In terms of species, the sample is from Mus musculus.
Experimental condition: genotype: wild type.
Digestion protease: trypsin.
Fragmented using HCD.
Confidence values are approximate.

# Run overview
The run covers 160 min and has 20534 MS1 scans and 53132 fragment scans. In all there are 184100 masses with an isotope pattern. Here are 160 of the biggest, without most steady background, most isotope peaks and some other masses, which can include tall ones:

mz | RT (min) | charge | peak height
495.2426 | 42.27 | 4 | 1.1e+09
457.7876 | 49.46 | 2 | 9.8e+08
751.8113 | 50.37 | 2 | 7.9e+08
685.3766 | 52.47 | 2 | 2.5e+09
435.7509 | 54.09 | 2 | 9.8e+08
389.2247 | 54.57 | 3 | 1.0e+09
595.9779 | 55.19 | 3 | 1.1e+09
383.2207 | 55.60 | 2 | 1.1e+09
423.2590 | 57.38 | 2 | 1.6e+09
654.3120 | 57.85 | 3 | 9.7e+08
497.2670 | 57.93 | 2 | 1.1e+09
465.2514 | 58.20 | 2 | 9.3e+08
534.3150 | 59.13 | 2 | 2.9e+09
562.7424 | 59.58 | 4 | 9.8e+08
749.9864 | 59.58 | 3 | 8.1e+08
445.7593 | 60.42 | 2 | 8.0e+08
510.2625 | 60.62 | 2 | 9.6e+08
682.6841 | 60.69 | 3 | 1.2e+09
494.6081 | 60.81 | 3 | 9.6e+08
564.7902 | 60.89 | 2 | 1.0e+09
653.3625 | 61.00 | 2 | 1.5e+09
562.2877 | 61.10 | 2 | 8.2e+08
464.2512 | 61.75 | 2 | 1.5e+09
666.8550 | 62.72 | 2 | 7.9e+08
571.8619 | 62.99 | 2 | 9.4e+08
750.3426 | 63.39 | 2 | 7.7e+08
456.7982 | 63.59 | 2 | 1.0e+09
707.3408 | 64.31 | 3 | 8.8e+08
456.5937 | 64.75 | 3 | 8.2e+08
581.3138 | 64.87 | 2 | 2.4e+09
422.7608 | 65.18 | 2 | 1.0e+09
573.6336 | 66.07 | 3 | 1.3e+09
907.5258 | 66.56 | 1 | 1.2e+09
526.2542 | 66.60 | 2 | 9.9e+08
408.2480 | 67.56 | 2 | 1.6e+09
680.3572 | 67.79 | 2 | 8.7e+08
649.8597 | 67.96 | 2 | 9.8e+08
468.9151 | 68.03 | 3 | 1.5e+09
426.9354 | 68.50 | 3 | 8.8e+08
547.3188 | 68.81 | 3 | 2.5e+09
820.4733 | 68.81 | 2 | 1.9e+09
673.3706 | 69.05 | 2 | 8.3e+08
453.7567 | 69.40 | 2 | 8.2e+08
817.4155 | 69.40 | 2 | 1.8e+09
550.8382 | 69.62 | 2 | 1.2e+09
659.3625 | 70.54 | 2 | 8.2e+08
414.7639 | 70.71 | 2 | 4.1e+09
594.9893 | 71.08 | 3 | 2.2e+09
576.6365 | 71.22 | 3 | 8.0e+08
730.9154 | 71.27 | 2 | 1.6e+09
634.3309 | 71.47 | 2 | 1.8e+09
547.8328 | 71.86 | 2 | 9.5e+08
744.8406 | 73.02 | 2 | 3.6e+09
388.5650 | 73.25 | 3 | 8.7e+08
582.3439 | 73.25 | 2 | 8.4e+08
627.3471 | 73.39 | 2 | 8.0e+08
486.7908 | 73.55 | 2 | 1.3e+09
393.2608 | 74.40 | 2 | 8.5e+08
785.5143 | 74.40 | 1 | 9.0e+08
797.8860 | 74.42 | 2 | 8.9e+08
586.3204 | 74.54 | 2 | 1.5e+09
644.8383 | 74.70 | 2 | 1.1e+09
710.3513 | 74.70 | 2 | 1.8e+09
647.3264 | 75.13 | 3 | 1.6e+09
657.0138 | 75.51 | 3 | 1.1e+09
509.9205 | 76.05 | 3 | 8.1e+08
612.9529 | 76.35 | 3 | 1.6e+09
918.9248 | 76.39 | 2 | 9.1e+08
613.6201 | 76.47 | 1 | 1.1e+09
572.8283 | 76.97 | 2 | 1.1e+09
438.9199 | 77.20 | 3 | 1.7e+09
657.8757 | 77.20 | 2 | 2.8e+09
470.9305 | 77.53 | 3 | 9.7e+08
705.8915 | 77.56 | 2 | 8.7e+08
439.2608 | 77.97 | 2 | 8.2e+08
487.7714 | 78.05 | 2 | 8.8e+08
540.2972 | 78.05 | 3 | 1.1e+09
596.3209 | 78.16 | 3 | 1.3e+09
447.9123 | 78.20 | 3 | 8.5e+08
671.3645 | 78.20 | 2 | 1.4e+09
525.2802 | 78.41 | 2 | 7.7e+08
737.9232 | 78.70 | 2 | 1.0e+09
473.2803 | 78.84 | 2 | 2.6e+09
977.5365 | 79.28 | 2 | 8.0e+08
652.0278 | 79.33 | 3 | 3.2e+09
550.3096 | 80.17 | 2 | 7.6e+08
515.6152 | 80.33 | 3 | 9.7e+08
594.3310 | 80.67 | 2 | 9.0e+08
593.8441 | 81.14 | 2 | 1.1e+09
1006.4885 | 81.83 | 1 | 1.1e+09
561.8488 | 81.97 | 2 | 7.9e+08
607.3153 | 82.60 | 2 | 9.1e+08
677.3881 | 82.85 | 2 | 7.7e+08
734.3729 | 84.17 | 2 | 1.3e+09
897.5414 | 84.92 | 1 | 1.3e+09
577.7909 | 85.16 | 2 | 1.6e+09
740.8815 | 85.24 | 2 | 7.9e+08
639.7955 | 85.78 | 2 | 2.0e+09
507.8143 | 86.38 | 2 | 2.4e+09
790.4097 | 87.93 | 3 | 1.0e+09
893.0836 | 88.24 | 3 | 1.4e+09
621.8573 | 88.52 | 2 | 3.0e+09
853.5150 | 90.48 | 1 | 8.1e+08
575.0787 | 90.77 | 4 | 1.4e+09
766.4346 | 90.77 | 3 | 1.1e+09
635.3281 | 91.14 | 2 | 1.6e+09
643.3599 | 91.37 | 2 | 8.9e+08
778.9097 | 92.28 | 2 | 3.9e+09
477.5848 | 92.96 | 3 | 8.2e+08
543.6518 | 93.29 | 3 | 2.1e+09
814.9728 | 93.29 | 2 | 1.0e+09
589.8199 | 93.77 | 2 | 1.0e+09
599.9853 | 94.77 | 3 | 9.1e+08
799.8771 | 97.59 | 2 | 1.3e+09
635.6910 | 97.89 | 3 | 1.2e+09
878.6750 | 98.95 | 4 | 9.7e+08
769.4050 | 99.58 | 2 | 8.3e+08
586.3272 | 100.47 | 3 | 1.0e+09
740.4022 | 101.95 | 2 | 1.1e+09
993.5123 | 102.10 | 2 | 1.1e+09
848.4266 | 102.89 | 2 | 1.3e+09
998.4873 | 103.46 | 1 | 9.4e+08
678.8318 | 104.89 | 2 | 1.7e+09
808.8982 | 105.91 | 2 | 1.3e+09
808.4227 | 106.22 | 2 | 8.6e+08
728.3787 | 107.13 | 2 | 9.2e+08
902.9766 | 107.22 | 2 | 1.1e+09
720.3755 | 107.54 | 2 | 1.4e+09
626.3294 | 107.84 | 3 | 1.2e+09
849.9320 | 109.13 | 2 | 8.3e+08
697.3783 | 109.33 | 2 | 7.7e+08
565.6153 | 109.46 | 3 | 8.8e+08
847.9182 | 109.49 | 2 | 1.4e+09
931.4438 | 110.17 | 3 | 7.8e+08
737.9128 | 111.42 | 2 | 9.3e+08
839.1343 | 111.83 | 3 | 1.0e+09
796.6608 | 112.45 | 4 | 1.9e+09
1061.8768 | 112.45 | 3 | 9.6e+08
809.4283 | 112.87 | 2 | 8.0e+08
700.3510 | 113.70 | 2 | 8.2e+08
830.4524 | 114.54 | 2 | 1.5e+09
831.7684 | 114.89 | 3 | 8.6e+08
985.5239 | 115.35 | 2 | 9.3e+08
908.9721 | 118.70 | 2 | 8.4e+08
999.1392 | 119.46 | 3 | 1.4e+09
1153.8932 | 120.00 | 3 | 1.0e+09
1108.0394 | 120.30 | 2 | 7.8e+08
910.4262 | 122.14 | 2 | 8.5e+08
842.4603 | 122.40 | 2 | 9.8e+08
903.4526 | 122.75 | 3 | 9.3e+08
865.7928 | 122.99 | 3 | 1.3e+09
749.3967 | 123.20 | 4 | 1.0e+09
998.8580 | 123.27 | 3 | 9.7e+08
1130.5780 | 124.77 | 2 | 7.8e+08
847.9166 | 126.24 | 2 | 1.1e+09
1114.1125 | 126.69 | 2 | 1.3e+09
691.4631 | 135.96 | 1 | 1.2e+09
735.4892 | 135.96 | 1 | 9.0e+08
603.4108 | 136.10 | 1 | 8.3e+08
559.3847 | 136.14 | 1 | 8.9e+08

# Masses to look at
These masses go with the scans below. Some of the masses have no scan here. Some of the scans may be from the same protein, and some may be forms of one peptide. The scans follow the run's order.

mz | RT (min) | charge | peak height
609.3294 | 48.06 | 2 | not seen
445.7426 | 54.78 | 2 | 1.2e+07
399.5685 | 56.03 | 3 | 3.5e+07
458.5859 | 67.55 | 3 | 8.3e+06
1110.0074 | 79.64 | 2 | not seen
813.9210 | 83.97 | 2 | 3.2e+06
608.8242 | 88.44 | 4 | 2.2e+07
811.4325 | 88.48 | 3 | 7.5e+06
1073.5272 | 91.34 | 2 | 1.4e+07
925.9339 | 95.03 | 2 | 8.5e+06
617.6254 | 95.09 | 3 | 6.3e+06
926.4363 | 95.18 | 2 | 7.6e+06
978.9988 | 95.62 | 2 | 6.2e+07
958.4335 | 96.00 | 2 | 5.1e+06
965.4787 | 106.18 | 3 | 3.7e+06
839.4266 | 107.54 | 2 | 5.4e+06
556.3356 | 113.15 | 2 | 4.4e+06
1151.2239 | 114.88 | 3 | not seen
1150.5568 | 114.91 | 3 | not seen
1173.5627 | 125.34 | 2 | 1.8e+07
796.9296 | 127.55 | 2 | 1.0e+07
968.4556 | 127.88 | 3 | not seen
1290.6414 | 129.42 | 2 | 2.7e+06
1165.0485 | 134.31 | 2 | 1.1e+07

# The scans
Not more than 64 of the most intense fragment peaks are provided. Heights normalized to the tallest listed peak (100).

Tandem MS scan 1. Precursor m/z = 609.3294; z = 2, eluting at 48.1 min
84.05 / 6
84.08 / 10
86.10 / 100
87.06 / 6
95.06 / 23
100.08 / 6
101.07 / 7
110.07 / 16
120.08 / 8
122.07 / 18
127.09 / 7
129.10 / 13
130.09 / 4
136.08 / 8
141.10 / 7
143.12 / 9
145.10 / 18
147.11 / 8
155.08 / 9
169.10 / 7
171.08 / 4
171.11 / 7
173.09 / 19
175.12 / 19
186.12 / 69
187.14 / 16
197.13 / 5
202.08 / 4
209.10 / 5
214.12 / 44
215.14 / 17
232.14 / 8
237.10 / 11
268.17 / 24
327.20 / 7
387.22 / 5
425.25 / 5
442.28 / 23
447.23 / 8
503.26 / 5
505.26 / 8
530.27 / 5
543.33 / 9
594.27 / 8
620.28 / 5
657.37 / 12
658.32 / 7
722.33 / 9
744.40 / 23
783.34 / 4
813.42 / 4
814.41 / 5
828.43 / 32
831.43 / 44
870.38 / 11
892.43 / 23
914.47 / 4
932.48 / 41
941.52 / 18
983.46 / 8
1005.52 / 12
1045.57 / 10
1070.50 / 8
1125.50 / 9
Marked peaks:
175.12 → y1 +R
232.14 → y2 +G
442.28 → y4 +PL
543.33 → y5 +T
657.37 → y6 +N
744.40 → y7 +S
831.43 → y8 +S
932.48 → y9 +T
1045.57 → y10 +L
173.09 → b2 +AT
387.22 → b4 +LT
425.25 → y4-NH3
813.42 → y8-H2O
814.41 → y8-NH3
914.47 → y9-H2O
155.08 → b2-H2O
268.17 → b3-H2O
145.10 → a2
143.12 → int(LG-CO)
171.11 → int(LG)
187.14 → int(TL-CO)
197.13 → int(TL-H2O)
202.08 → int(SN)
215.14 → int(TL)
86.10 → Imm-L/I
87.06 → Imm-N
Proposed peptide: ATLTSSNTPLGR (very strong)
From: Paired box protein Pax-8 (Pax8, Q00288)
Looks chimeric with: NVIGLQM(ox)GTNR (2+), giving b2 214.12, b3 327.20, y4 447.23, y5 594.27, y6 722.33, y8 892.43, y9 1005.52

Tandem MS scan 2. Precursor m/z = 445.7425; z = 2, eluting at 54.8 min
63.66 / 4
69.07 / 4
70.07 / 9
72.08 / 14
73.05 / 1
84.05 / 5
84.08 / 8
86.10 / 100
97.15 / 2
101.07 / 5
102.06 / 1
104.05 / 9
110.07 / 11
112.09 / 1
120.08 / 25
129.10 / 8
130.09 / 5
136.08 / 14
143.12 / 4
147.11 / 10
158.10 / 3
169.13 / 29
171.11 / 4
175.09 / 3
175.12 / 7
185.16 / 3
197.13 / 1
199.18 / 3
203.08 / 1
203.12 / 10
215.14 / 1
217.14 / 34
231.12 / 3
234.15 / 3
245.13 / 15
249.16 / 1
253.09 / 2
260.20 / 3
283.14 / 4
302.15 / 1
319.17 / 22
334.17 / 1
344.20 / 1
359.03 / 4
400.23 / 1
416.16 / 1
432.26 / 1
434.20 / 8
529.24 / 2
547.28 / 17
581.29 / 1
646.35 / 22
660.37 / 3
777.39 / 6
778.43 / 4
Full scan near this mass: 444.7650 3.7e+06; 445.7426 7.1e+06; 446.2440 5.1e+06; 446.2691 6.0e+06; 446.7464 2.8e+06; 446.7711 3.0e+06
Marked peaks:
175.12 → y1 +R
319.17 → y3 +SG
434.20 → y4 +D
547.28 → y5 +L
646.35 → y6 +V
777.39 → y7 +M
245.13 → b2 +IM
344.20 → b3 +V
302.15 → y3-NH3
217.14 → a2
203.12 → int(MV-CO)
231.12 → int(MV)
72.08 → Imm-V
86.10 → Imm-L/I
104.05 → Imm-M
112.09 → Imm-R-NH3
Proposed peptide: IMVLDSGR (very strong)
From: ATP-binding cassette sub-family C member 4 (Abcc4, E9Q236)

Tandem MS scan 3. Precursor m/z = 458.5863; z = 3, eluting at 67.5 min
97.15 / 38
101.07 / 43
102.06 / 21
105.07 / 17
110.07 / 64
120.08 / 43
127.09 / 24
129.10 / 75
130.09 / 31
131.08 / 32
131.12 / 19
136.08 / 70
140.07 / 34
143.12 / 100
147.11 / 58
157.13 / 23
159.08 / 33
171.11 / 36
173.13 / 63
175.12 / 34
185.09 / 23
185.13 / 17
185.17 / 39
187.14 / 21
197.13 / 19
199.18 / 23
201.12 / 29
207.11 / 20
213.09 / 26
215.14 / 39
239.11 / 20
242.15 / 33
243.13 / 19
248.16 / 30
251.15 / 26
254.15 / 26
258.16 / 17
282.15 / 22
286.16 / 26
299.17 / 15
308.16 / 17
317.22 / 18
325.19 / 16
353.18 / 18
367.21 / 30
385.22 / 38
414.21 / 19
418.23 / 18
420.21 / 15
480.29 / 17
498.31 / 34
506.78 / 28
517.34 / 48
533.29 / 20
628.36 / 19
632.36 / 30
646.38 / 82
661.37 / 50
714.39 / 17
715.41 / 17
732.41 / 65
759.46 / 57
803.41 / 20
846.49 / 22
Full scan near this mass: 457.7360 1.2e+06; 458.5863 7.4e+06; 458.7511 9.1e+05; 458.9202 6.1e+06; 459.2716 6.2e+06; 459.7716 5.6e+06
Marked peaks:
147.11 → y1 +K
248.16 → y2 +T
385.22 → y3 +H
498.31 → y4 +L
661.37 → y5 +Y
732.41 → y6 +A
129.10 → y1-H2O
130.09 → y1-NH3
367.21 → y3-H2O
480.29 → y4-H2O
714.39 → y6-H2O
506.78 → y9-H2O²⁺
213.09 → b2-H2O
102.06 → a1
242.15 → int(GLA)
299.17 → int(LQG)
414.21 → int(YLH)
101.07 → Imm-Q
110.07 → Imm-H
136.08 → Imm-Y
Proposed peptide: ETLQGLAYLHTK (very strong)
From: Mitogen-activated protein kinase kinase kinase kinase 5 (Map4k5, Q8BPM2)

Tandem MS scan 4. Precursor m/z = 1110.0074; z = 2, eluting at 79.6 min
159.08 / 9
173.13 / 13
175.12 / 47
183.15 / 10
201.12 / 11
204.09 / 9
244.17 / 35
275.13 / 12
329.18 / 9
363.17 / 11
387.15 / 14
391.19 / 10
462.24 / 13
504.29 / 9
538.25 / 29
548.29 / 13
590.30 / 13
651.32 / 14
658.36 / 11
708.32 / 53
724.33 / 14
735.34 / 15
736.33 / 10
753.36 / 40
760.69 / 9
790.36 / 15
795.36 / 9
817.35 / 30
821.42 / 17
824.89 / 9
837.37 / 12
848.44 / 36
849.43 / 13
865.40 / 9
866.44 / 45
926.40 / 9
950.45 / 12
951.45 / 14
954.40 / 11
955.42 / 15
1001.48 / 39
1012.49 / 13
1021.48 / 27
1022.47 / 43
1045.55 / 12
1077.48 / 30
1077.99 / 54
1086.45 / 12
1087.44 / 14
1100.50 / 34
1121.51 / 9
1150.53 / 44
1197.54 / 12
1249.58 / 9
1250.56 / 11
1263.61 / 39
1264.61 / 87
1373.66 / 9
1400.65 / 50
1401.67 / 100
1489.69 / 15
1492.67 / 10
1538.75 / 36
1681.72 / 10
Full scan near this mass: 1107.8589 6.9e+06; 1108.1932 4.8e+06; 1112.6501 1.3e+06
Marked peaks:
175.12 → y1 +R
548.29 → y4 +PFE
708.32 → y5 +C(cam)
837.37 → y6 +E
950.45 → y7 +L
1021.48 → y8 +A
1150.53 → y9 +E
1263.61 → y10 +L
817.35 → b7
954.40 → b8 +H
824.89 → y13-NH3²⁺
1249.58 → b11-H2O
1250.56 → b11-NH3
1492.67 → b13-NH3
1100.50 → precursor-NH3²⁺
363.17 → int(FSQ)
951.45 → y7 M+1
1264.61 → y10 M+1
Proposed peptide: TDTFSQHHLEALEC(cam)PFER as its M+2 isotope (very strong)
From: Paired box protein Pax-8 (Pax8, Q00288)

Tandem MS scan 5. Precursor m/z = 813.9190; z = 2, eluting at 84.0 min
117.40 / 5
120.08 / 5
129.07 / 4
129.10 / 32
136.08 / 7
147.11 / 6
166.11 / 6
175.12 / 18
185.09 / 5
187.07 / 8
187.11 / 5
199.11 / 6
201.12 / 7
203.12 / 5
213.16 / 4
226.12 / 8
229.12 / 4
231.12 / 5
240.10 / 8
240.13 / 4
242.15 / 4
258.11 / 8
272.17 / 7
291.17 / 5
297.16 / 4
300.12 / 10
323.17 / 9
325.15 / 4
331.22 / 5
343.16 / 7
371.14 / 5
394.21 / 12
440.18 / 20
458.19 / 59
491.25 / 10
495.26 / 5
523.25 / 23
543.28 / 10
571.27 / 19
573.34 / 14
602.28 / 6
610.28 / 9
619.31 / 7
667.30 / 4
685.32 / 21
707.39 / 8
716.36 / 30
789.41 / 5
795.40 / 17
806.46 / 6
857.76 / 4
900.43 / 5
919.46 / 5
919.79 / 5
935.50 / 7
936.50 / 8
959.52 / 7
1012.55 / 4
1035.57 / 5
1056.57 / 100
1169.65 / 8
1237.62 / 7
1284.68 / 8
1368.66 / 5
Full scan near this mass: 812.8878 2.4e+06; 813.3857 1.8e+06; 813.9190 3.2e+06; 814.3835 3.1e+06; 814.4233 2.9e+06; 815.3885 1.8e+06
Marked peaks:
175.12 → y1 +R
272.17 → y2 +P
573.34 → y5 +TTV
789.41 → y7 +TD
959.52 → y9 +GL
1056.57 → y10 +P
1169.65 → y11 +I
1284.68 → y12 +D
343.16 → b3 +(fo)-GEK
458.19 → b4 +D
571.27 → b5 +I
325.15 → b3-H2O
440.18 → b4-H2O
187.07 → a2
543.28 → a5
201.12 → int(TV)
229.12 → int(DI)
Proposed peptide: (fo)-GEKDIPGLTDTTVPR (strong)
From: Small ribosomal subunit protein eS6 (Rps6, P62754)

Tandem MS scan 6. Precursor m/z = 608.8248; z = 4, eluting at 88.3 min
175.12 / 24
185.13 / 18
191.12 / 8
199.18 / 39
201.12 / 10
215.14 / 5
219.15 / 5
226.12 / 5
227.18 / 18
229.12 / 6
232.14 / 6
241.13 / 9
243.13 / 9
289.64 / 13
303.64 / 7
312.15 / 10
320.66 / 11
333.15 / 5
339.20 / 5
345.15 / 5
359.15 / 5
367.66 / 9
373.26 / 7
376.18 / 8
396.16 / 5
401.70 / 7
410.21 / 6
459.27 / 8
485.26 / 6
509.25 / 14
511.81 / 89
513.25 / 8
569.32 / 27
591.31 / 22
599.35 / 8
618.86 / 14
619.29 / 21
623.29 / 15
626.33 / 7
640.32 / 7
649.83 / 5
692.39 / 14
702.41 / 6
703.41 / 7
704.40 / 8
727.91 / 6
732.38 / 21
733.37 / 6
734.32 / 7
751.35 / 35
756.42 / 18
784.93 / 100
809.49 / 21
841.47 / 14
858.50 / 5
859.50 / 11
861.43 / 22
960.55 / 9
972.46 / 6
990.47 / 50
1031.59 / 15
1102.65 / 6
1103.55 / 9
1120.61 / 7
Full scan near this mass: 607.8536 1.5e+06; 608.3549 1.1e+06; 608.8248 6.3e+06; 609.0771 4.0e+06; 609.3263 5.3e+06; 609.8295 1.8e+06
Marked peaks:
175.12 → y1 +R
373.26 → y3 +VV
599.35 → y5 +PE
809.49 → y7 +PL
511.81 → y9²⁺ +GR
569.32 → y10²⁺ +N(deam)
618.86 → y11²⁺ +V
692.39 → y12²⁺ +F
727.91 → y13²⁺ +A
756.42 → y14²⁺ +G
784.93 → y15²⁺ +G
841.47 → y16²⁺ +L
396.16 → b5
509.25 → b6 +L
623.29 → b7 +N
312.15 → b7²⁺
751.35 → b8 +Q
376.18 → b8²⁺
1120.61 → y10-NH3
303.64 → b7-NH3²⁺
734.32 → b8-NH3
367.66 → b8-NH3²⁺
201.12 → int(EV-CO)
229.12 → int(EV)
333.15 → int(GGAF)
Proposed peptide: SGHGGLNQLGGAFVN(deam)GRPLPEVVR (very strong)
From: Paired box protein Pax-8 (Pax8, Q00288)

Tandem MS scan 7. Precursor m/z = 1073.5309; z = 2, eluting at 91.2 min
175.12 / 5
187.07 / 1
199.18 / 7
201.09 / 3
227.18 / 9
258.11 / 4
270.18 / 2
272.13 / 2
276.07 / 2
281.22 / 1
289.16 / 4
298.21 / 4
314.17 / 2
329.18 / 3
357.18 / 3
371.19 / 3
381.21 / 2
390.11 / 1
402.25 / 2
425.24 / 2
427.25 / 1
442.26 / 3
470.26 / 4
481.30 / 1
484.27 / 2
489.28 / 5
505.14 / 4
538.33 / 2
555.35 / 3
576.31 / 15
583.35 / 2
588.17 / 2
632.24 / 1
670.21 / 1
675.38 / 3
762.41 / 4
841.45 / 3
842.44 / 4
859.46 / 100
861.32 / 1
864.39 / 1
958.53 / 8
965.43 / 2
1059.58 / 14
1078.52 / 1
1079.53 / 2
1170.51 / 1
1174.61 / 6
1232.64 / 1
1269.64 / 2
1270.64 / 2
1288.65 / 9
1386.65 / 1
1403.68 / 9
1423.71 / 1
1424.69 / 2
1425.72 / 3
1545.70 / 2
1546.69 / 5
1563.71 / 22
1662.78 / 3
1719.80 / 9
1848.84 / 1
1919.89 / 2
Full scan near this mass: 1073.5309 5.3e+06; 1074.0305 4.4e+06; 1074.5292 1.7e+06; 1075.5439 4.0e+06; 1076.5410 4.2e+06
Marked peaks:
175.12 → y1 +R
289.16 → y2 +N
402.25 → y3 +I
489.28 → y4 +S
576.31 → y5 +S
675.38 → y6 +V
762.41 → y7 +S
859.46 → y8 +P
958.53 → y9 +V
1059.58 → y10 +T
1174.61 → y11 +D
1288.65 → y12 +N
1403.68 → y13 +D
1563.71 → y14 +C(cam)
1662.78 → y15 +V
1719.80 → y16 +G
1848.84 → y17 +E
1919.89 → y18 +A
227.18 → b2 +LL
298.21 → b3 +A
427.25 → b4 +E
484.27 → b5 +G
583.35 → b6 +V
272.13 → y2-NH3
841.45 → y8-H2O
842.44 → y8-NH3
1270.64 → y12-H2O
1386.65 → y13-NH3
1545.70 → y14-H2O
1546.69 → y14-NH3
1170.51 → b11-H2O
199.18 → a2
555.35 → a6
187.07 → int(EG)
201.09 → int(AE)
258.11 → int(AEG)
276.07 → int(C(cam)D)
314.17 → int(LAE)
357.18 → int(AEGV)
371.19 → int(LAEG)
390.11 → int(C(cam)DN)
505.14 → int(C(cam)DND)
Proposed peptide: LLAEGVC(cam)DNDTVPSVSSINR (very strong)
From: Paired box protein Pax-8 (Pax8, Q00288)

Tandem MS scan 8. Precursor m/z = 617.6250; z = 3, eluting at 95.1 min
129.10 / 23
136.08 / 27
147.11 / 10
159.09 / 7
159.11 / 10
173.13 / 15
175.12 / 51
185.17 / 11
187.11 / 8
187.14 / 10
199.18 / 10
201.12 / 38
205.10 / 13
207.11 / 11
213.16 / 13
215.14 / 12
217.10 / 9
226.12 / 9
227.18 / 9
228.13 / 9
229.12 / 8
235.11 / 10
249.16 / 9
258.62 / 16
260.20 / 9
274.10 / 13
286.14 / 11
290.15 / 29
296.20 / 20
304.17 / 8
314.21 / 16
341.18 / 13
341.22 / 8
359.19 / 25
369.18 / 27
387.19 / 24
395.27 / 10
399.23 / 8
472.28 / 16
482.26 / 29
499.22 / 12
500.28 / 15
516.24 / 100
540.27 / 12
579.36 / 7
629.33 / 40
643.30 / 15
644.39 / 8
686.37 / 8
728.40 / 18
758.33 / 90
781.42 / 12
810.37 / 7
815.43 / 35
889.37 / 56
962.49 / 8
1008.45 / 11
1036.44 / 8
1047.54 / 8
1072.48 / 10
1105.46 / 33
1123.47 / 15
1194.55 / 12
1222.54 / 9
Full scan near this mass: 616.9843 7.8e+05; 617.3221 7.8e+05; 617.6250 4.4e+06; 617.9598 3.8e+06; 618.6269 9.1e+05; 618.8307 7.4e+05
Marked peaks:
175.12 → y1 +R
290.15 → y2 +D
516.24 → y4 +PE
258.62 → y4²⁺
629.33 → y5 +L
728.40 → y6 +V
815.43 → y7 +S
962.49 → y8 +F
643.30 → b5
758.33 → b6 +D
889.37 → b7 +M
1036.44 → b8 +F
1123.47 → b9 +S
1222.54 → b10 +V
499.22 → y4-NH3
1105.46 → b9-H2O
1008.45 → a8
1194.55 → a10
159.11 → int(SV-CO)
185.17 → int(VL-CO)
187.11 → int(SV)
207.11 → int(FS-CO)
213.16 → int(VL)
217.10 → int(FS-H2O)
235.11 → int(FS)
Proposed peptide: RLEEDDMFSVLPEDR (very strong)
From: ATP-binding cassette sub-family C member 4 (Abcc4, E9Q236)

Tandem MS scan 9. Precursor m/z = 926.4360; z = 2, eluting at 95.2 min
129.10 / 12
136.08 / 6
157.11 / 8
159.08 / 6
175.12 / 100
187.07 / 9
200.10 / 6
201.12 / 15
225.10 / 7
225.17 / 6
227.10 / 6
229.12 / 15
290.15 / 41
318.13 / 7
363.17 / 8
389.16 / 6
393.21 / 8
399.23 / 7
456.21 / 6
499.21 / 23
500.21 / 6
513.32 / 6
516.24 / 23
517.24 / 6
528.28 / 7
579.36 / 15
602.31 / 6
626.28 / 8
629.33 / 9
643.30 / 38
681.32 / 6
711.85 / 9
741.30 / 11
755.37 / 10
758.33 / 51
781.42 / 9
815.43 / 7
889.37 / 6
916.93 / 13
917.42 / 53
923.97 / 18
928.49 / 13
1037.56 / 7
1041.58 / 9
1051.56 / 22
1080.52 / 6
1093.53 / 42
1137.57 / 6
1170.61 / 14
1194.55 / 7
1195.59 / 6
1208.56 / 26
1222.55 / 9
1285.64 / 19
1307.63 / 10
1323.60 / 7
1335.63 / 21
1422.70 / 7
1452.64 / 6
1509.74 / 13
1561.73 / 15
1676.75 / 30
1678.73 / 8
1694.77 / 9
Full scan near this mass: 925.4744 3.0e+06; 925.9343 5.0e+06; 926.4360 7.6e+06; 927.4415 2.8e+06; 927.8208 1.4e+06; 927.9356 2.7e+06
Marked peaks:
175.12 → y1 +R
290.15 → y2 +D
516.24 → y4 +PE
629.33 → y5 +L
815.43 → y7 +SV
1093.53 → y9 +MF
1208.56 → y10 +D
1323.60 → y11 +D
1452.64 → y12 +E
1694.77 → y14 +LE
399.23 → b3 +RLE
528.28 → b4 +E
643.30 → b5 +D
758.33 → b6 +D
889.37 → b7 +M
1222.55 → b10 +FSV
1335.63 → b11 +L
1561.73 → b13 +PE
1676.75 → b14 +D
157.11 → y1-H2O
499.21 → y4-NH3
626.28 → b5-NH3
741.30 → b6-NH3
1194.55 → a10
1307.63 → a11
916.93 → precursor-H2O²⁺
917.42 → precursor-NH3²⁺
227.10 → int(PE)
Proposed peptide: RLEEDDMFSVLPEDR as its M+1 isotope (very strong)
From: ATP-binding cassette sub-family C member 4 (Abcc4, E9Q236)

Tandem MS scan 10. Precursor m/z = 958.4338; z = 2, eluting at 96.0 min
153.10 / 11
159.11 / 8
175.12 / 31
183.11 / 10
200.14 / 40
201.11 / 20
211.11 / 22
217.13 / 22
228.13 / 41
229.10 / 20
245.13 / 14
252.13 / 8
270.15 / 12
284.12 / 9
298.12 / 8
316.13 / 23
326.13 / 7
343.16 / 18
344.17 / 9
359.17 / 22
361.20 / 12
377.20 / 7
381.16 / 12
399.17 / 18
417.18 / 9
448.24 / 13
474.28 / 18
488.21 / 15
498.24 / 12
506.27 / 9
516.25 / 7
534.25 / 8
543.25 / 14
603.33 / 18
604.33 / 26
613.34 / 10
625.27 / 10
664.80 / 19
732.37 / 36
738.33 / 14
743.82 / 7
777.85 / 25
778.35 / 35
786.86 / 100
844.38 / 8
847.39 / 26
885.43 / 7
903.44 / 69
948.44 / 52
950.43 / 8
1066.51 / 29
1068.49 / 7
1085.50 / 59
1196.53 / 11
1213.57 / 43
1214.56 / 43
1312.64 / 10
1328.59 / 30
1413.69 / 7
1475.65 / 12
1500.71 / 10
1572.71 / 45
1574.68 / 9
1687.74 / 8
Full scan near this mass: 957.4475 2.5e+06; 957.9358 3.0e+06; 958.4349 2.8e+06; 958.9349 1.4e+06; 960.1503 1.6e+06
Marked peaks:
175.12 → y1 +R
361.20 → y2 +W
474.28 → y3 +L
603.33 → y4 +E
732.37 → y5 +E
847.39 → y6 +D
948.44 → y7 +T
1085.50 → y8 +H
543.25 → y8²⁺
1328.59 → y10 +NE
664.80 → y10²⁺
1475.65 → y11 +F
738.33 → y11²⁺
1572.71 → y12 +P
786.86 → y12²⁺
1687.74 → y13 +D
844.38 → y13²⁺
228.13 → b2 +NL
343.16 → b3 +D
344.17 → y2-NH3
534.25 → y8-H2O²⁺
1196.53 → y9-H2O
778.35 → y12-NH3²⁺
211.11 → b2-NH3
326.13 → b3-NH3
200.14 → a2
217.13 → int(PF-CO)
245.13 → int(PF)
359.17 → int(PFN)
625.27 → int(PFNEH)
604.33 → y4 M+1
Proposed peptide: NLDPFNEHTDEELWR as its M+1 isotope (very strong)
From: ATP-binding cassette sub-family C member 4 (Abcc4, E9Q236)

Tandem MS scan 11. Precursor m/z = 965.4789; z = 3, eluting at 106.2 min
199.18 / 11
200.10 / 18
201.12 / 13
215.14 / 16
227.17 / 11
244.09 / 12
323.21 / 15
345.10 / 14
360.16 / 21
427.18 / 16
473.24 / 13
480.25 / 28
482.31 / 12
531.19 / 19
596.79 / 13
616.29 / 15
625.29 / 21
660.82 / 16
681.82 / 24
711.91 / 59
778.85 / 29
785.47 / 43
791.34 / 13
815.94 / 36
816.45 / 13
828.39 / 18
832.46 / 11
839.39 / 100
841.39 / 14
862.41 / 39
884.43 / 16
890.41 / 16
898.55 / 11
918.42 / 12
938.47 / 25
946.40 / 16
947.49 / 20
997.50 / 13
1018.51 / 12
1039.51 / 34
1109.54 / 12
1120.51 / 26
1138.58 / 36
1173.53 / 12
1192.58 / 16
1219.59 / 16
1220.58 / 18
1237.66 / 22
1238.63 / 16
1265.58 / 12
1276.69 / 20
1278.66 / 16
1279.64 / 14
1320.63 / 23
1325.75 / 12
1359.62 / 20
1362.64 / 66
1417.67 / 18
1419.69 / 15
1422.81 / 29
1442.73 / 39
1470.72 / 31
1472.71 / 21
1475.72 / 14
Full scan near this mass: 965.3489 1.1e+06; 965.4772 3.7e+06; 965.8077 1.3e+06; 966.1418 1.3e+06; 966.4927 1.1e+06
Marked peaks:
473.24 → y3 +YYK
832.46 → y6 +LFV
947.49 → y7 +D
1018.51 → y8 +A
1265.58 → y10 +SC(cam)
1362.64 → y11 +P
681.82 → y11²⁺
1475.72 → y12 +L
200.10 → b2 +AQ
596.79 → b12²⁺
625.29 → b13²⁺ +G
1320.63 → b14 +A
660.82 → b14²⁺
1419.69 → b15 +V
616.29 → b13-H2O²⁺
244.09 → int(EGG)
323.21 → int(PPK)
531.19 → int(PSC(cam)AD)
Proposed peptide: AQGPPKPNTDEGGAVLPSC(cam)ADLFVYYK (strong)
From: Vacuolar protein sorting-associated protein 53 homolog (Vps53, Q8CCB4)

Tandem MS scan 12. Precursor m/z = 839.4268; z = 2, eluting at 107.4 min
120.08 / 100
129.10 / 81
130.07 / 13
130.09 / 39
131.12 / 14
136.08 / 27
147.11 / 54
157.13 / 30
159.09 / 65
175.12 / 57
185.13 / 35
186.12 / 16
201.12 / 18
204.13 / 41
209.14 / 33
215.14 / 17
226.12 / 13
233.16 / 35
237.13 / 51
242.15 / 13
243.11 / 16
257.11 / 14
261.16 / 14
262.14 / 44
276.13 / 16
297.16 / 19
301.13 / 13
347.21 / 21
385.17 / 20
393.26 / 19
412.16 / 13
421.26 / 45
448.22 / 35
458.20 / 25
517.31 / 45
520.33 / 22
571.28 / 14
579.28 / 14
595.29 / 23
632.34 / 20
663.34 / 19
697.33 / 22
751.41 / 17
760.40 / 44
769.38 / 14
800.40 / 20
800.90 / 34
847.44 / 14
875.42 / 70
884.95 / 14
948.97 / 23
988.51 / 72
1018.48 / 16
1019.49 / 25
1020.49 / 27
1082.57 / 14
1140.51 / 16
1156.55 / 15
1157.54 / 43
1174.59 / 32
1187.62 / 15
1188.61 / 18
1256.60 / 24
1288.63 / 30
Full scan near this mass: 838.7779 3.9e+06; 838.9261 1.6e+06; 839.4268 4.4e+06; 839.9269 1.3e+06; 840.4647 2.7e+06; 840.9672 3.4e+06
Marked peaks:
147.11 → y1 +K
262.14 → y2 +D
448.22 → y3 +W
595.29 → y4 +F
1157.54 → y9
579.28 → y9²⁺
1256.60 → y10 +V
697.33 → y11²⁺ +H
185.13 → b2 +AI
421.26 → b4 +VH
520.33 → b5 +V
1082.57 → b10
129.10 → y1-H2O
130.09 → y1-NH3
1140.51 → y9-NH3
157.13 → a2
393.26 → a4
120.08 → Imm-F
159.09 → Imm-W
Proposed peptide: AIVHVQDFTAFWDK as its M+1 isotope (very strong)
From: ATP-binding cassette sub-family C member 4 (Abcc4, E9Q236)

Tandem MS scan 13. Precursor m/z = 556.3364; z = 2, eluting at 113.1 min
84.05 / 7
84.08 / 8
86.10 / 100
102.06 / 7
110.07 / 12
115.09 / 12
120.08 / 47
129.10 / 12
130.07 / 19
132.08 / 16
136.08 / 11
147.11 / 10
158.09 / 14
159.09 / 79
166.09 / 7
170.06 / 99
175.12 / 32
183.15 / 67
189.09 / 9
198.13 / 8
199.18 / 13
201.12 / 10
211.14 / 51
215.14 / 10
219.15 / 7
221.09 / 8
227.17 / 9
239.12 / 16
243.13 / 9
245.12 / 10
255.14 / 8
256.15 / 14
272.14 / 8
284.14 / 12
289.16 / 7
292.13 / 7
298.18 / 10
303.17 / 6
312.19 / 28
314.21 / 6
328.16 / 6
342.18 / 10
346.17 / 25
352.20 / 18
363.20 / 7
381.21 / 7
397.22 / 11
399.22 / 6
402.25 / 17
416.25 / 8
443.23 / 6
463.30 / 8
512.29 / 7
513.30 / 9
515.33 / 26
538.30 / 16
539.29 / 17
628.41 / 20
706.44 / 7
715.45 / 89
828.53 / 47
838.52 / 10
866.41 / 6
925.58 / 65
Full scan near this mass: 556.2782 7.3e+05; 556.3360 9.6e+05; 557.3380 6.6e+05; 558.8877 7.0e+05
Marked peaks:
175.12 → y1 +R
289.16 → y2 +N
402.25 → y3 +I
515.33 → y4 +I
628.41 → y5 +L
715.45 → y6 +S
828.53 → y7 +L
925.58 → y8 +P
463.30 → y8²⁺
284.14 → b2 +WP
397.22 → b3 +L
158.09 → y1-NH3
272.14 → y2-NH3
256.15 → a2
183.15 → int(PL-CO)
199.18 → int(LI-CO)
201.12 → int(LS)
211.14 → int(PL)
227.17 → int(LI)
298.18 → int(PLS)
314.21 → int(LSL)
86.10 → Imm-L/I
159.09 → Imm-W
Proposed peptide: WPLSLIINR (very strong)
From: Gamma-tubulin complex component 2 (Tubgcp2, Q921G8)

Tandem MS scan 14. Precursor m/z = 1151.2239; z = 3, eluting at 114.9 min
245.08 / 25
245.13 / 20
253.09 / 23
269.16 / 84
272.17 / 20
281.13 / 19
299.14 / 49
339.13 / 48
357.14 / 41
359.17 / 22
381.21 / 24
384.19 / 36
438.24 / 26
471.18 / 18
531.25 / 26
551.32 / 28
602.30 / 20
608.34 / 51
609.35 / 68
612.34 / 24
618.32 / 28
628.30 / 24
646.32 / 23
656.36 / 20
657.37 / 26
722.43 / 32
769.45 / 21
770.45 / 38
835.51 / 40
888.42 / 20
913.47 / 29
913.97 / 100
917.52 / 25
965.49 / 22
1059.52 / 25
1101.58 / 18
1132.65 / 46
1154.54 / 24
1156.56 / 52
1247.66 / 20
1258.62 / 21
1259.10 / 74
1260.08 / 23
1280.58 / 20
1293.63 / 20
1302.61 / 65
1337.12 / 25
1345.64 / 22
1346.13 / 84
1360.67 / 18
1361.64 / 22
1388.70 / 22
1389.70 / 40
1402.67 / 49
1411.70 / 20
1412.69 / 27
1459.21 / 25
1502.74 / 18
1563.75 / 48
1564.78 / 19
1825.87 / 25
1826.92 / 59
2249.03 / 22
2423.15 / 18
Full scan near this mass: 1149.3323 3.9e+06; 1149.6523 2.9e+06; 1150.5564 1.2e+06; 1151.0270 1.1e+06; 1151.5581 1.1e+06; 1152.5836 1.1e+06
Marked peaks:
269.16 → y2 +HL
384.19 → y3 +D
531.25 → y4 +F
602.30 → y5 +A
1059.52 → y10
1156.56 → y11 +P
1411.70 → y14 +PSA
965.49 → y19²⁺
1345.64 → y25²⁺
245.13 → b2 +FP
359.17 → b3 +N
646.32 → b6 +SSL
1825.87 → y18-NH3
1337.12 → y25-NH3²⁺
628.30 → b6-H2O
618.32 → a6
281.13 → int(PNS-H2O)
299.14 → int(PNS)
612.34 → int(PNSSLL)
1346.13 → y25²⁺ M+1
1412.69 → y14 M+1
Proposed peptide: FPNSSLLSSPYYYSSTSRPSAPPTSATAFDHL as its M+3 isotope (strong)
From: Paired box protein Pax-8 (Pax8, Q00288)

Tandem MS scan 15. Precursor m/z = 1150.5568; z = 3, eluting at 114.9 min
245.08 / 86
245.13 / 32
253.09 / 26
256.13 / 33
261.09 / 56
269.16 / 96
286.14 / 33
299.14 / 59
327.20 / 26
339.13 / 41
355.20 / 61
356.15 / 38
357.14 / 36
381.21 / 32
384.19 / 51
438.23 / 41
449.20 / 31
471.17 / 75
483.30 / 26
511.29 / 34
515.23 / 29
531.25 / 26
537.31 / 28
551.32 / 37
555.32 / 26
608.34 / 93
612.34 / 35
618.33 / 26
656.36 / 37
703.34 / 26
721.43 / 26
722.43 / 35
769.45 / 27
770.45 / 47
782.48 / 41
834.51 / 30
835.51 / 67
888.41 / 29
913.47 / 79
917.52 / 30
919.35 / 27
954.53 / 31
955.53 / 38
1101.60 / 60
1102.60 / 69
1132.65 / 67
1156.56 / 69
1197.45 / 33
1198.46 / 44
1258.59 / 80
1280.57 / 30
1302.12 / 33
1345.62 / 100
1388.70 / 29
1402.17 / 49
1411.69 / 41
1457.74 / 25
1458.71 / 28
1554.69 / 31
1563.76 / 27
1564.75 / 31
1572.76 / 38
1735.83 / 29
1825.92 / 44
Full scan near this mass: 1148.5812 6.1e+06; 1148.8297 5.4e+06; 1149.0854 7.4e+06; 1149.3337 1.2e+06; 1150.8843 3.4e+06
Marked peaks:
269.16 → y2 +HL
384.19 → y3 +D
531.25 → y4 +F
703.34 → y6 +TA
1156.56 → y11
1411.69 → y14 +PSA
1258.59 → y23²⁺
1302.12 → y24²⁺ +S
1345.62 → y25²⁺ +S
1402.17 → y26²⁺ +L
1458.71 → y27²⁺ +L
245.13 → b2 +FP
515.23 → b5-H2O
256.13 → int(PSA)
286.14 → int(PTS)
299.14 → int(PNS)
612.34 → int(PNSSLL)
Proposed peptide: FPNSSLLSSPYYYSSTSRPSAPPTSATAFDHL as its M+1 isotope (strong)
From: Paired box protein Pax-8 (Pax8, Q00288)

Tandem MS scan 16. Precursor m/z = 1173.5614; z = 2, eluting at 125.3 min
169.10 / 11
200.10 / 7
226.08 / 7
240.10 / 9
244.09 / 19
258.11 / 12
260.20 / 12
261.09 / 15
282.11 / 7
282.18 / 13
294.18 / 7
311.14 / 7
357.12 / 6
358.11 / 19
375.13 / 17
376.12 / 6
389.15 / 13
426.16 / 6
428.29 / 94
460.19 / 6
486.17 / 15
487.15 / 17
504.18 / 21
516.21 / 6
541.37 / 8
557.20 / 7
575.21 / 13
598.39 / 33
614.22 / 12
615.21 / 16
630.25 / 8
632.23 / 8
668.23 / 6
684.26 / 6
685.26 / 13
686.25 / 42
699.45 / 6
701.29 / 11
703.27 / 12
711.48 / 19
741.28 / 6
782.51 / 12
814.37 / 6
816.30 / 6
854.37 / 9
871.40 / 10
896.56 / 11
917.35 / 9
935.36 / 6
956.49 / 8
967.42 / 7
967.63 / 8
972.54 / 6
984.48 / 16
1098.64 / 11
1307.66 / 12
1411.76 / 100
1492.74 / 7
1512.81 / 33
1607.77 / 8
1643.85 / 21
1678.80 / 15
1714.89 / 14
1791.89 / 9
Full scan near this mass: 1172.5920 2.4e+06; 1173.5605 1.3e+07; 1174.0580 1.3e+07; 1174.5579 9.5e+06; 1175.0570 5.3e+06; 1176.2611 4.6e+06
Marked peaks:
260.20 → y2 +LK
428.29 → y4 +PA
541.37 → y5 +L
598.39 → y6 +G
711.48 → y7 +L
782.51 → y8 +A
896.56 → y9 +N
1098.64 → y11 +MA
1411.76 → y14 +PSE
1512.81 → y15 +T
1643.85 → y16 +M
1714.89 → y17 +A
244.09 → b2 +QD
375.13 → b3 +M
504.18 → b4 +E
632.23 → b5 +Q
703.27 → b6 +A
935.36 → b8 +MT
226.08 → b2-H2O
357.12 → b3-H2O
358.11 → b3-NH3
486.17 → b4-H2O
487.15 → b4-NH3
614.22 → b5-H2O
615.21 → b5-NH3
685.26 → b6-H2O
686.25 → b6-NH3
816.30 → b7-H2O
917.35 → b8-H2O
169.10 → int(PA)
200.10 → int(QA)
240.10 → int(EQ-H2O)
258.11 → int(EQ)
261.09 → int(ME)
282.18 → int(LPA)
376.12 → int(DME)
389.15 → int(MEQ)
460.19 → int(MEQA)
516.21 → int(PSEMA)
630.25 → int(PSEMAN)
Proposed peptide: QDMEQAMTPSEMANALGLPALK (very strong)
From: ADP-ribosylation factor-like protein 1 (Arl1, P61211)
Looks chimeric with: MLPTIIADNAGYDSADLVAQLR (2+), giving y6 699.45, y12 1307.66, y14 1492.74, y15 1607.77, y16 1678.80, y17 1791.89

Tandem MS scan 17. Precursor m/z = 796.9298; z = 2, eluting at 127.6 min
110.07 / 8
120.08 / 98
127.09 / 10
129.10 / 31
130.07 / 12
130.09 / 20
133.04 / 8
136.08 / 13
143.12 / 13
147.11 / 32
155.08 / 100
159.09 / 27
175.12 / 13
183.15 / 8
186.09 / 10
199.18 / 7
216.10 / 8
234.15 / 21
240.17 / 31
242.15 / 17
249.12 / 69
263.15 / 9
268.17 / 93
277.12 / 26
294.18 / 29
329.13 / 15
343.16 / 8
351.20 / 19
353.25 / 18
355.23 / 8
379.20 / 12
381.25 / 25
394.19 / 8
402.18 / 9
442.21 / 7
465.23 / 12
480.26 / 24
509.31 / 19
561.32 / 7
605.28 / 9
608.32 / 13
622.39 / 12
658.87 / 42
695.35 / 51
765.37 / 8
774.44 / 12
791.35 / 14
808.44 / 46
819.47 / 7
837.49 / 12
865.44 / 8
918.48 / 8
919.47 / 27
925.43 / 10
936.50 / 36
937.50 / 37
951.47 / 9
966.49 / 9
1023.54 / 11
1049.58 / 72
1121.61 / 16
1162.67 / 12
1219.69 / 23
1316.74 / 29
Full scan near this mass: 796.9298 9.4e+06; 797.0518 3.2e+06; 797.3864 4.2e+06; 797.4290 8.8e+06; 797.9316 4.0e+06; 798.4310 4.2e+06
Marked peaks:
147.11 → y1 +K
294.18 → y2 +F
480.26 → y3 +W
608.32 → y4 +Q
695.35 → y5 +S
808.44 → y6 +L
936.50 → y7 +Q
1049.58 → y8 +L
1162.67 → y9 +I
1219.69 → y10 +G
1316.74 → y11 +P
658.87 → y11²⁺
277.12 → b2 +FE
129.10 → y1-H2O
130.09 → y1-NH3
918.48 → y7-H2O
919.47 → y7-NH3
249.12 → a2
127.09 → int(PG-CO)
155.08 → int(PG)
216.10 → int(SQ)
242.15 → int(LQ)
268.17 → int(PGI)
355.23 → int(ILQ)
381.25 → int(PGIL)
402.18 → int(SQW)
509.31 → int(PGILQ)
622.39 → int(PGILQL)
120.08 → Imm-F
159.09 → Imm-W
937.50 → y7 M+1
Proposed peptide: FEPGILQLSQWFK (very strong)
From: Prostaglandin reductase 2 (Ptgr2, Q8VDQ1)

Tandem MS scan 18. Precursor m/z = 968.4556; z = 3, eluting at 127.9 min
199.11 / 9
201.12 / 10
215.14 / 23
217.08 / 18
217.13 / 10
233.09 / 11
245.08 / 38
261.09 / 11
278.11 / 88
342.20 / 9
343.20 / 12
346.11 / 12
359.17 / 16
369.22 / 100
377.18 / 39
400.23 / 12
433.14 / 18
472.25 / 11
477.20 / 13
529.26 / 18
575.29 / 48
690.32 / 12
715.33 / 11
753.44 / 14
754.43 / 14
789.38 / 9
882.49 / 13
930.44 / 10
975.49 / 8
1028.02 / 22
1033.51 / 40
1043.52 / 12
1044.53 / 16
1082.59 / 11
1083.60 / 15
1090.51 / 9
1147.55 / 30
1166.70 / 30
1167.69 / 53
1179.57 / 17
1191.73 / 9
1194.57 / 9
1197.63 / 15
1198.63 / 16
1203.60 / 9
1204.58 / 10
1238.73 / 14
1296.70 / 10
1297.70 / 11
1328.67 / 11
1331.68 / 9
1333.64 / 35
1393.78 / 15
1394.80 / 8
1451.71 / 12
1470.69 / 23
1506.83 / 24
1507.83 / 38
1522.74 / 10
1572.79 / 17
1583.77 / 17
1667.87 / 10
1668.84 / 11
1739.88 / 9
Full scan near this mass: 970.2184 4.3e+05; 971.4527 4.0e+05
Marked peaks:
575.29 → y6
690.32 → y7 +D
789.38 → y8 +V
1033.51 → y10 +PF
1147.55 → y11 +N
1333.64 → y12 +W
1470.69 → y13 +H
1583.77 → y14 +L
1028.02 → y18²⁺
1179.57 → y21²⁺ +SSE
245.08 → b2 +DE
433.14 → b4 +MG
217.08 → a2
359.17 → int(PNF)
472.25 → int(PNFI)
Proposed peptide: DEMGLSSEPNFILHWNPFVDGANTGR (strong)
From: Mitogen-activated protein kinase kinase kinase kinase 5 (Map4k5, Q8BPM2)

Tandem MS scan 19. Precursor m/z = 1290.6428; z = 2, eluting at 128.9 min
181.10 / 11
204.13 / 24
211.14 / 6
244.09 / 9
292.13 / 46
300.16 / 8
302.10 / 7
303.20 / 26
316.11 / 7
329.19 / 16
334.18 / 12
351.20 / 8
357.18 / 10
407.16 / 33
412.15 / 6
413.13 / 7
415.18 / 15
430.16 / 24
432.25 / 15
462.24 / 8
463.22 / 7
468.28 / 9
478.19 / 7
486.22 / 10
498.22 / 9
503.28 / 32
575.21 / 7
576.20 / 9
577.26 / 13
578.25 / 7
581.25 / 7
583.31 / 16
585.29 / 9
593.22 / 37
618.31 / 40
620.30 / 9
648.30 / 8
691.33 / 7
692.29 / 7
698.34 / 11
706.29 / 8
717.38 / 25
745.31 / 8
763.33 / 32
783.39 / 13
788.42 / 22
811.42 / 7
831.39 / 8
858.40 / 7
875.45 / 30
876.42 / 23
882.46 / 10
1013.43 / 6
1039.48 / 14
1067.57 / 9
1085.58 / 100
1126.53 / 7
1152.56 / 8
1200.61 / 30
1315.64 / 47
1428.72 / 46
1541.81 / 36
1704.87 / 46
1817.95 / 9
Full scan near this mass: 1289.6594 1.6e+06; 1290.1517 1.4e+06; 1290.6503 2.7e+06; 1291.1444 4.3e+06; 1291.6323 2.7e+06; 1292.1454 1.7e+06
Marked peaks:
204.13 → y2 +GK
303.20 → y3 +V
432.25 → y4 +E
503.28 → y5 +A
618.31 → y6 +D
717.38 → y7 +V
788.42 → y8 +A
875.45 → y9 +S
1085.58 → y11 +PL
1200.61 → y12 +D
1315.64 → y13 +D
1428.72 → y14 +L
1541.81 → y15 +L
1704.87 → y16 +Y
1817.95 → y17 +I
334.18 → b3 +AVY
462.24 → b4 +Q
577.26 → b5 +D
648.30 → b6 +A
763.33 → b7 +D
876.42 → b8 +I
1039.48 → b9 +Y
1152.56 → b10 +L
1067.57 → y11-H2O
745.31 → b7-H2O
858.40 → b8-H2O
620.30 → a6
211.14 → int(PL)
244.09 → int(QD)
292.13 → int(YQ)
300.16 → int(ADI)
302.10 → int(DAD)
316.11 → int(DAE)
357.18 → int(AVDA)
407.16 → int(YQD)
415.18 → int(DADI)
430.16 → int(QDAD)
463.22 → int(ADIY)
468.28 → int(PLSAV)
478.19 → int(YQDA)
583.31 → int(PLSAVD)
Proposed peptide: AVYQDADIYLLDDPLSAVDAEVGK (very strong)
From: ATP-binding cassette sub-family C member 4 (Abcc4, E9Q236)

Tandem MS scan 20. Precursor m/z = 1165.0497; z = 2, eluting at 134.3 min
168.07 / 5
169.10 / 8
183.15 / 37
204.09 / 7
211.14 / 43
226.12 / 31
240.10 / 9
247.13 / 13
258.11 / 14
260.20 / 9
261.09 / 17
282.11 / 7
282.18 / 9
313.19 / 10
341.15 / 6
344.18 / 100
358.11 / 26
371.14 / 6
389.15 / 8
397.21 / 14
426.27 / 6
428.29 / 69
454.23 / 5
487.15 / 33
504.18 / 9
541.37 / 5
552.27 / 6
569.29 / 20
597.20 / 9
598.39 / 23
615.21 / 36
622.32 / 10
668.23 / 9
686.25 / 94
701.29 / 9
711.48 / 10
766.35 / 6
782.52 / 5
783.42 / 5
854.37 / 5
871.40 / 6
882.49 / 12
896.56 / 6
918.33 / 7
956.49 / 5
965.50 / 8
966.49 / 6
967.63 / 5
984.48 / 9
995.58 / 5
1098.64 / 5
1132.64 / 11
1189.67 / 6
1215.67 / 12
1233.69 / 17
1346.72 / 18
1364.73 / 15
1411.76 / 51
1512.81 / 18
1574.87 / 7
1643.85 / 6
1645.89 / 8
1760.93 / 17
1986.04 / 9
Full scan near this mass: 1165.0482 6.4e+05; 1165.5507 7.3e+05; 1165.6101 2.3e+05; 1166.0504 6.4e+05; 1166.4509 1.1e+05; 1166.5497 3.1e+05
Compared with scan 16, this peptide measures about 17.02 Da lighter. The peaks in common include scan 16's y6, y7, y8, y9, y11, y14, y15 and y16. Shifted by that mass: scan 16's b3 to 358.11, b4 to 487.15, b5 to 615.21, b6 to 686.25, b8 to 918.33.
Marked peaks:
260.20 → y2 +LK
428.29 → y4 +PA
541.37 → y5 +L
598.39 → y6 +G
711.48 → y7 +L
782.52 → y8 +A
896.56 → y9 +N
1098.64 → y11 +MA
1411.76 → y14 +PSE
1512.81 → y15 +T
1643.85 → y16 +M
358.11 → b3 +(pyro)-QDM
487.15 → b4 +E
615.21 → b5 +Q
686.25 → b6 +A
918.33 → b8 +MT
597.20 → b5-H2O
668.23 → b6-H2O
169.10 → int(PA)
183.15 → int(LP-CO)
211.14 → int(LP)
240.10 → int(EQ-H2O)
258.11 → int(EQ)
261.09 → int(ME)
282.18 → int(LPA)
371.14 → int(MEQ-H2O)
389.15 → int(MEQ)
504.18 → int(DMEQ)
Proposed peptide: (pyro)-QDMEQAMTPSEMANALGLPALK (very strong)
From: ADP-ribosylation factor-like protein 1 (Arl1, P61211)

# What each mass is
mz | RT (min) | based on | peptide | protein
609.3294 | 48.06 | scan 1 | ATLTSSNTPLGR | Pax8
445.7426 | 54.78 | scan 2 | IMVLDSGR | Abcc4
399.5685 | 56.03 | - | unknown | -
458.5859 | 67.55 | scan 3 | ETLQGLAYLHTK | Map4k5
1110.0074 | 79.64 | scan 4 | TDTFSQHHLEALEC(cam)PFER as its M+2 isotope | Pax8
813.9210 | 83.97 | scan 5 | (fo)-GEKDIPGLTDTTVPR | Rps6
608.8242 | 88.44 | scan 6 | SGHGGLNQLGGAFVN(deam)GRPLPEVVR | Pax8
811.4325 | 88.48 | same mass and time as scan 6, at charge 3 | SGHGGLNQLGGAFVN(deam)GRPLPEVVR | Pax8
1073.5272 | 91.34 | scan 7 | LLAEGVC(cam)DNDTVPSVSSINR | Pax8
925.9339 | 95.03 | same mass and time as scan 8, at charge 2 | RLEEDDMFSVLPEDR | Abcc4
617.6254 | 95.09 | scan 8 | RLEEDDMFSVLPEDR | Abcc4
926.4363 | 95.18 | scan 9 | RLEEDDMFSVLPEDR as its M+1 isotope | Abcc4
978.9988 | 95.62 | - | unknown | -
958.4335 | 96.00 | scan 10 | NLDPFNEHTDEELWR as its M+1 isotope | Abcc4
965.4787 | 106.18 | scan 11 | AQGPPKPNTDEGGAVLPSC(cam)ADLFVYYK | Vps53
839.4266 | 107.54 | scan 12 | AIVHVQDFTAFWDK as its M+1 isotope | Abcc4
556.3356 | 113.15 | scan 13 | WPLSLIINR | Tubgcp2
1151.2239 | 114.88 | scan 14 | FPNSSLLSSPYYYSSTSRPSAPPTSATAFDHL as its M+3 isotope | Pax8
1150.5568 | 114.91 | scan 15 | FPNSSLLSSPYYYSSTSRPSAPPTSATAFDHL as its M+1 isotope | Pax8
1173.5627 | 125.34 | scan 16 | QDMEQAMTPSEMANALGLPALK | Arl1
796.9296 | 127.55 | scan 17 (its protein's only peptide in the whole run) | FEPGILQLSQWFK | Ptgr2 (rests on one peptide)
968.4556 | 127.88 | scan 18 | DEMGLSSEPNFILHWNPFVDGANTGR | Map4k5
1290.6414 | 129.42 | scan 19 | AVYQDADIYLLDDPLSAVDAEVGK | Abcc4
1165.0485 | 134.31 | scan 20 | (pyro)-QDMEQAMTPSEMANALGLPALK | Arl1

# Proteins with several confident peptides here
- Scans 1, 4, 6, 7, 14 and 15: 5 peptides of Paired box protein Pax-8 (Pax8, Q00288). These scans cover residues 8-31, 111-130, 226-243, 277-288 and 426-457 of its 457 residues.
- Scans 2, 8, 9, 10, 12 and 19: 5 peptides of ATP-binding cassette sub-family C member 4 (Abcc4, E9Q236). These scans cover residues 38-52, 408-421, 548-571, 1134-1148 and 1244-1251 of its 1325 residues.
- Scans 3 and 18: 2 peptides of Mitogen-activated protein kinase kinase kinase kinase 5 (Map4k5, Q8BPM2). These scans cover residues 123-134 and 356-381 of its 847 residues.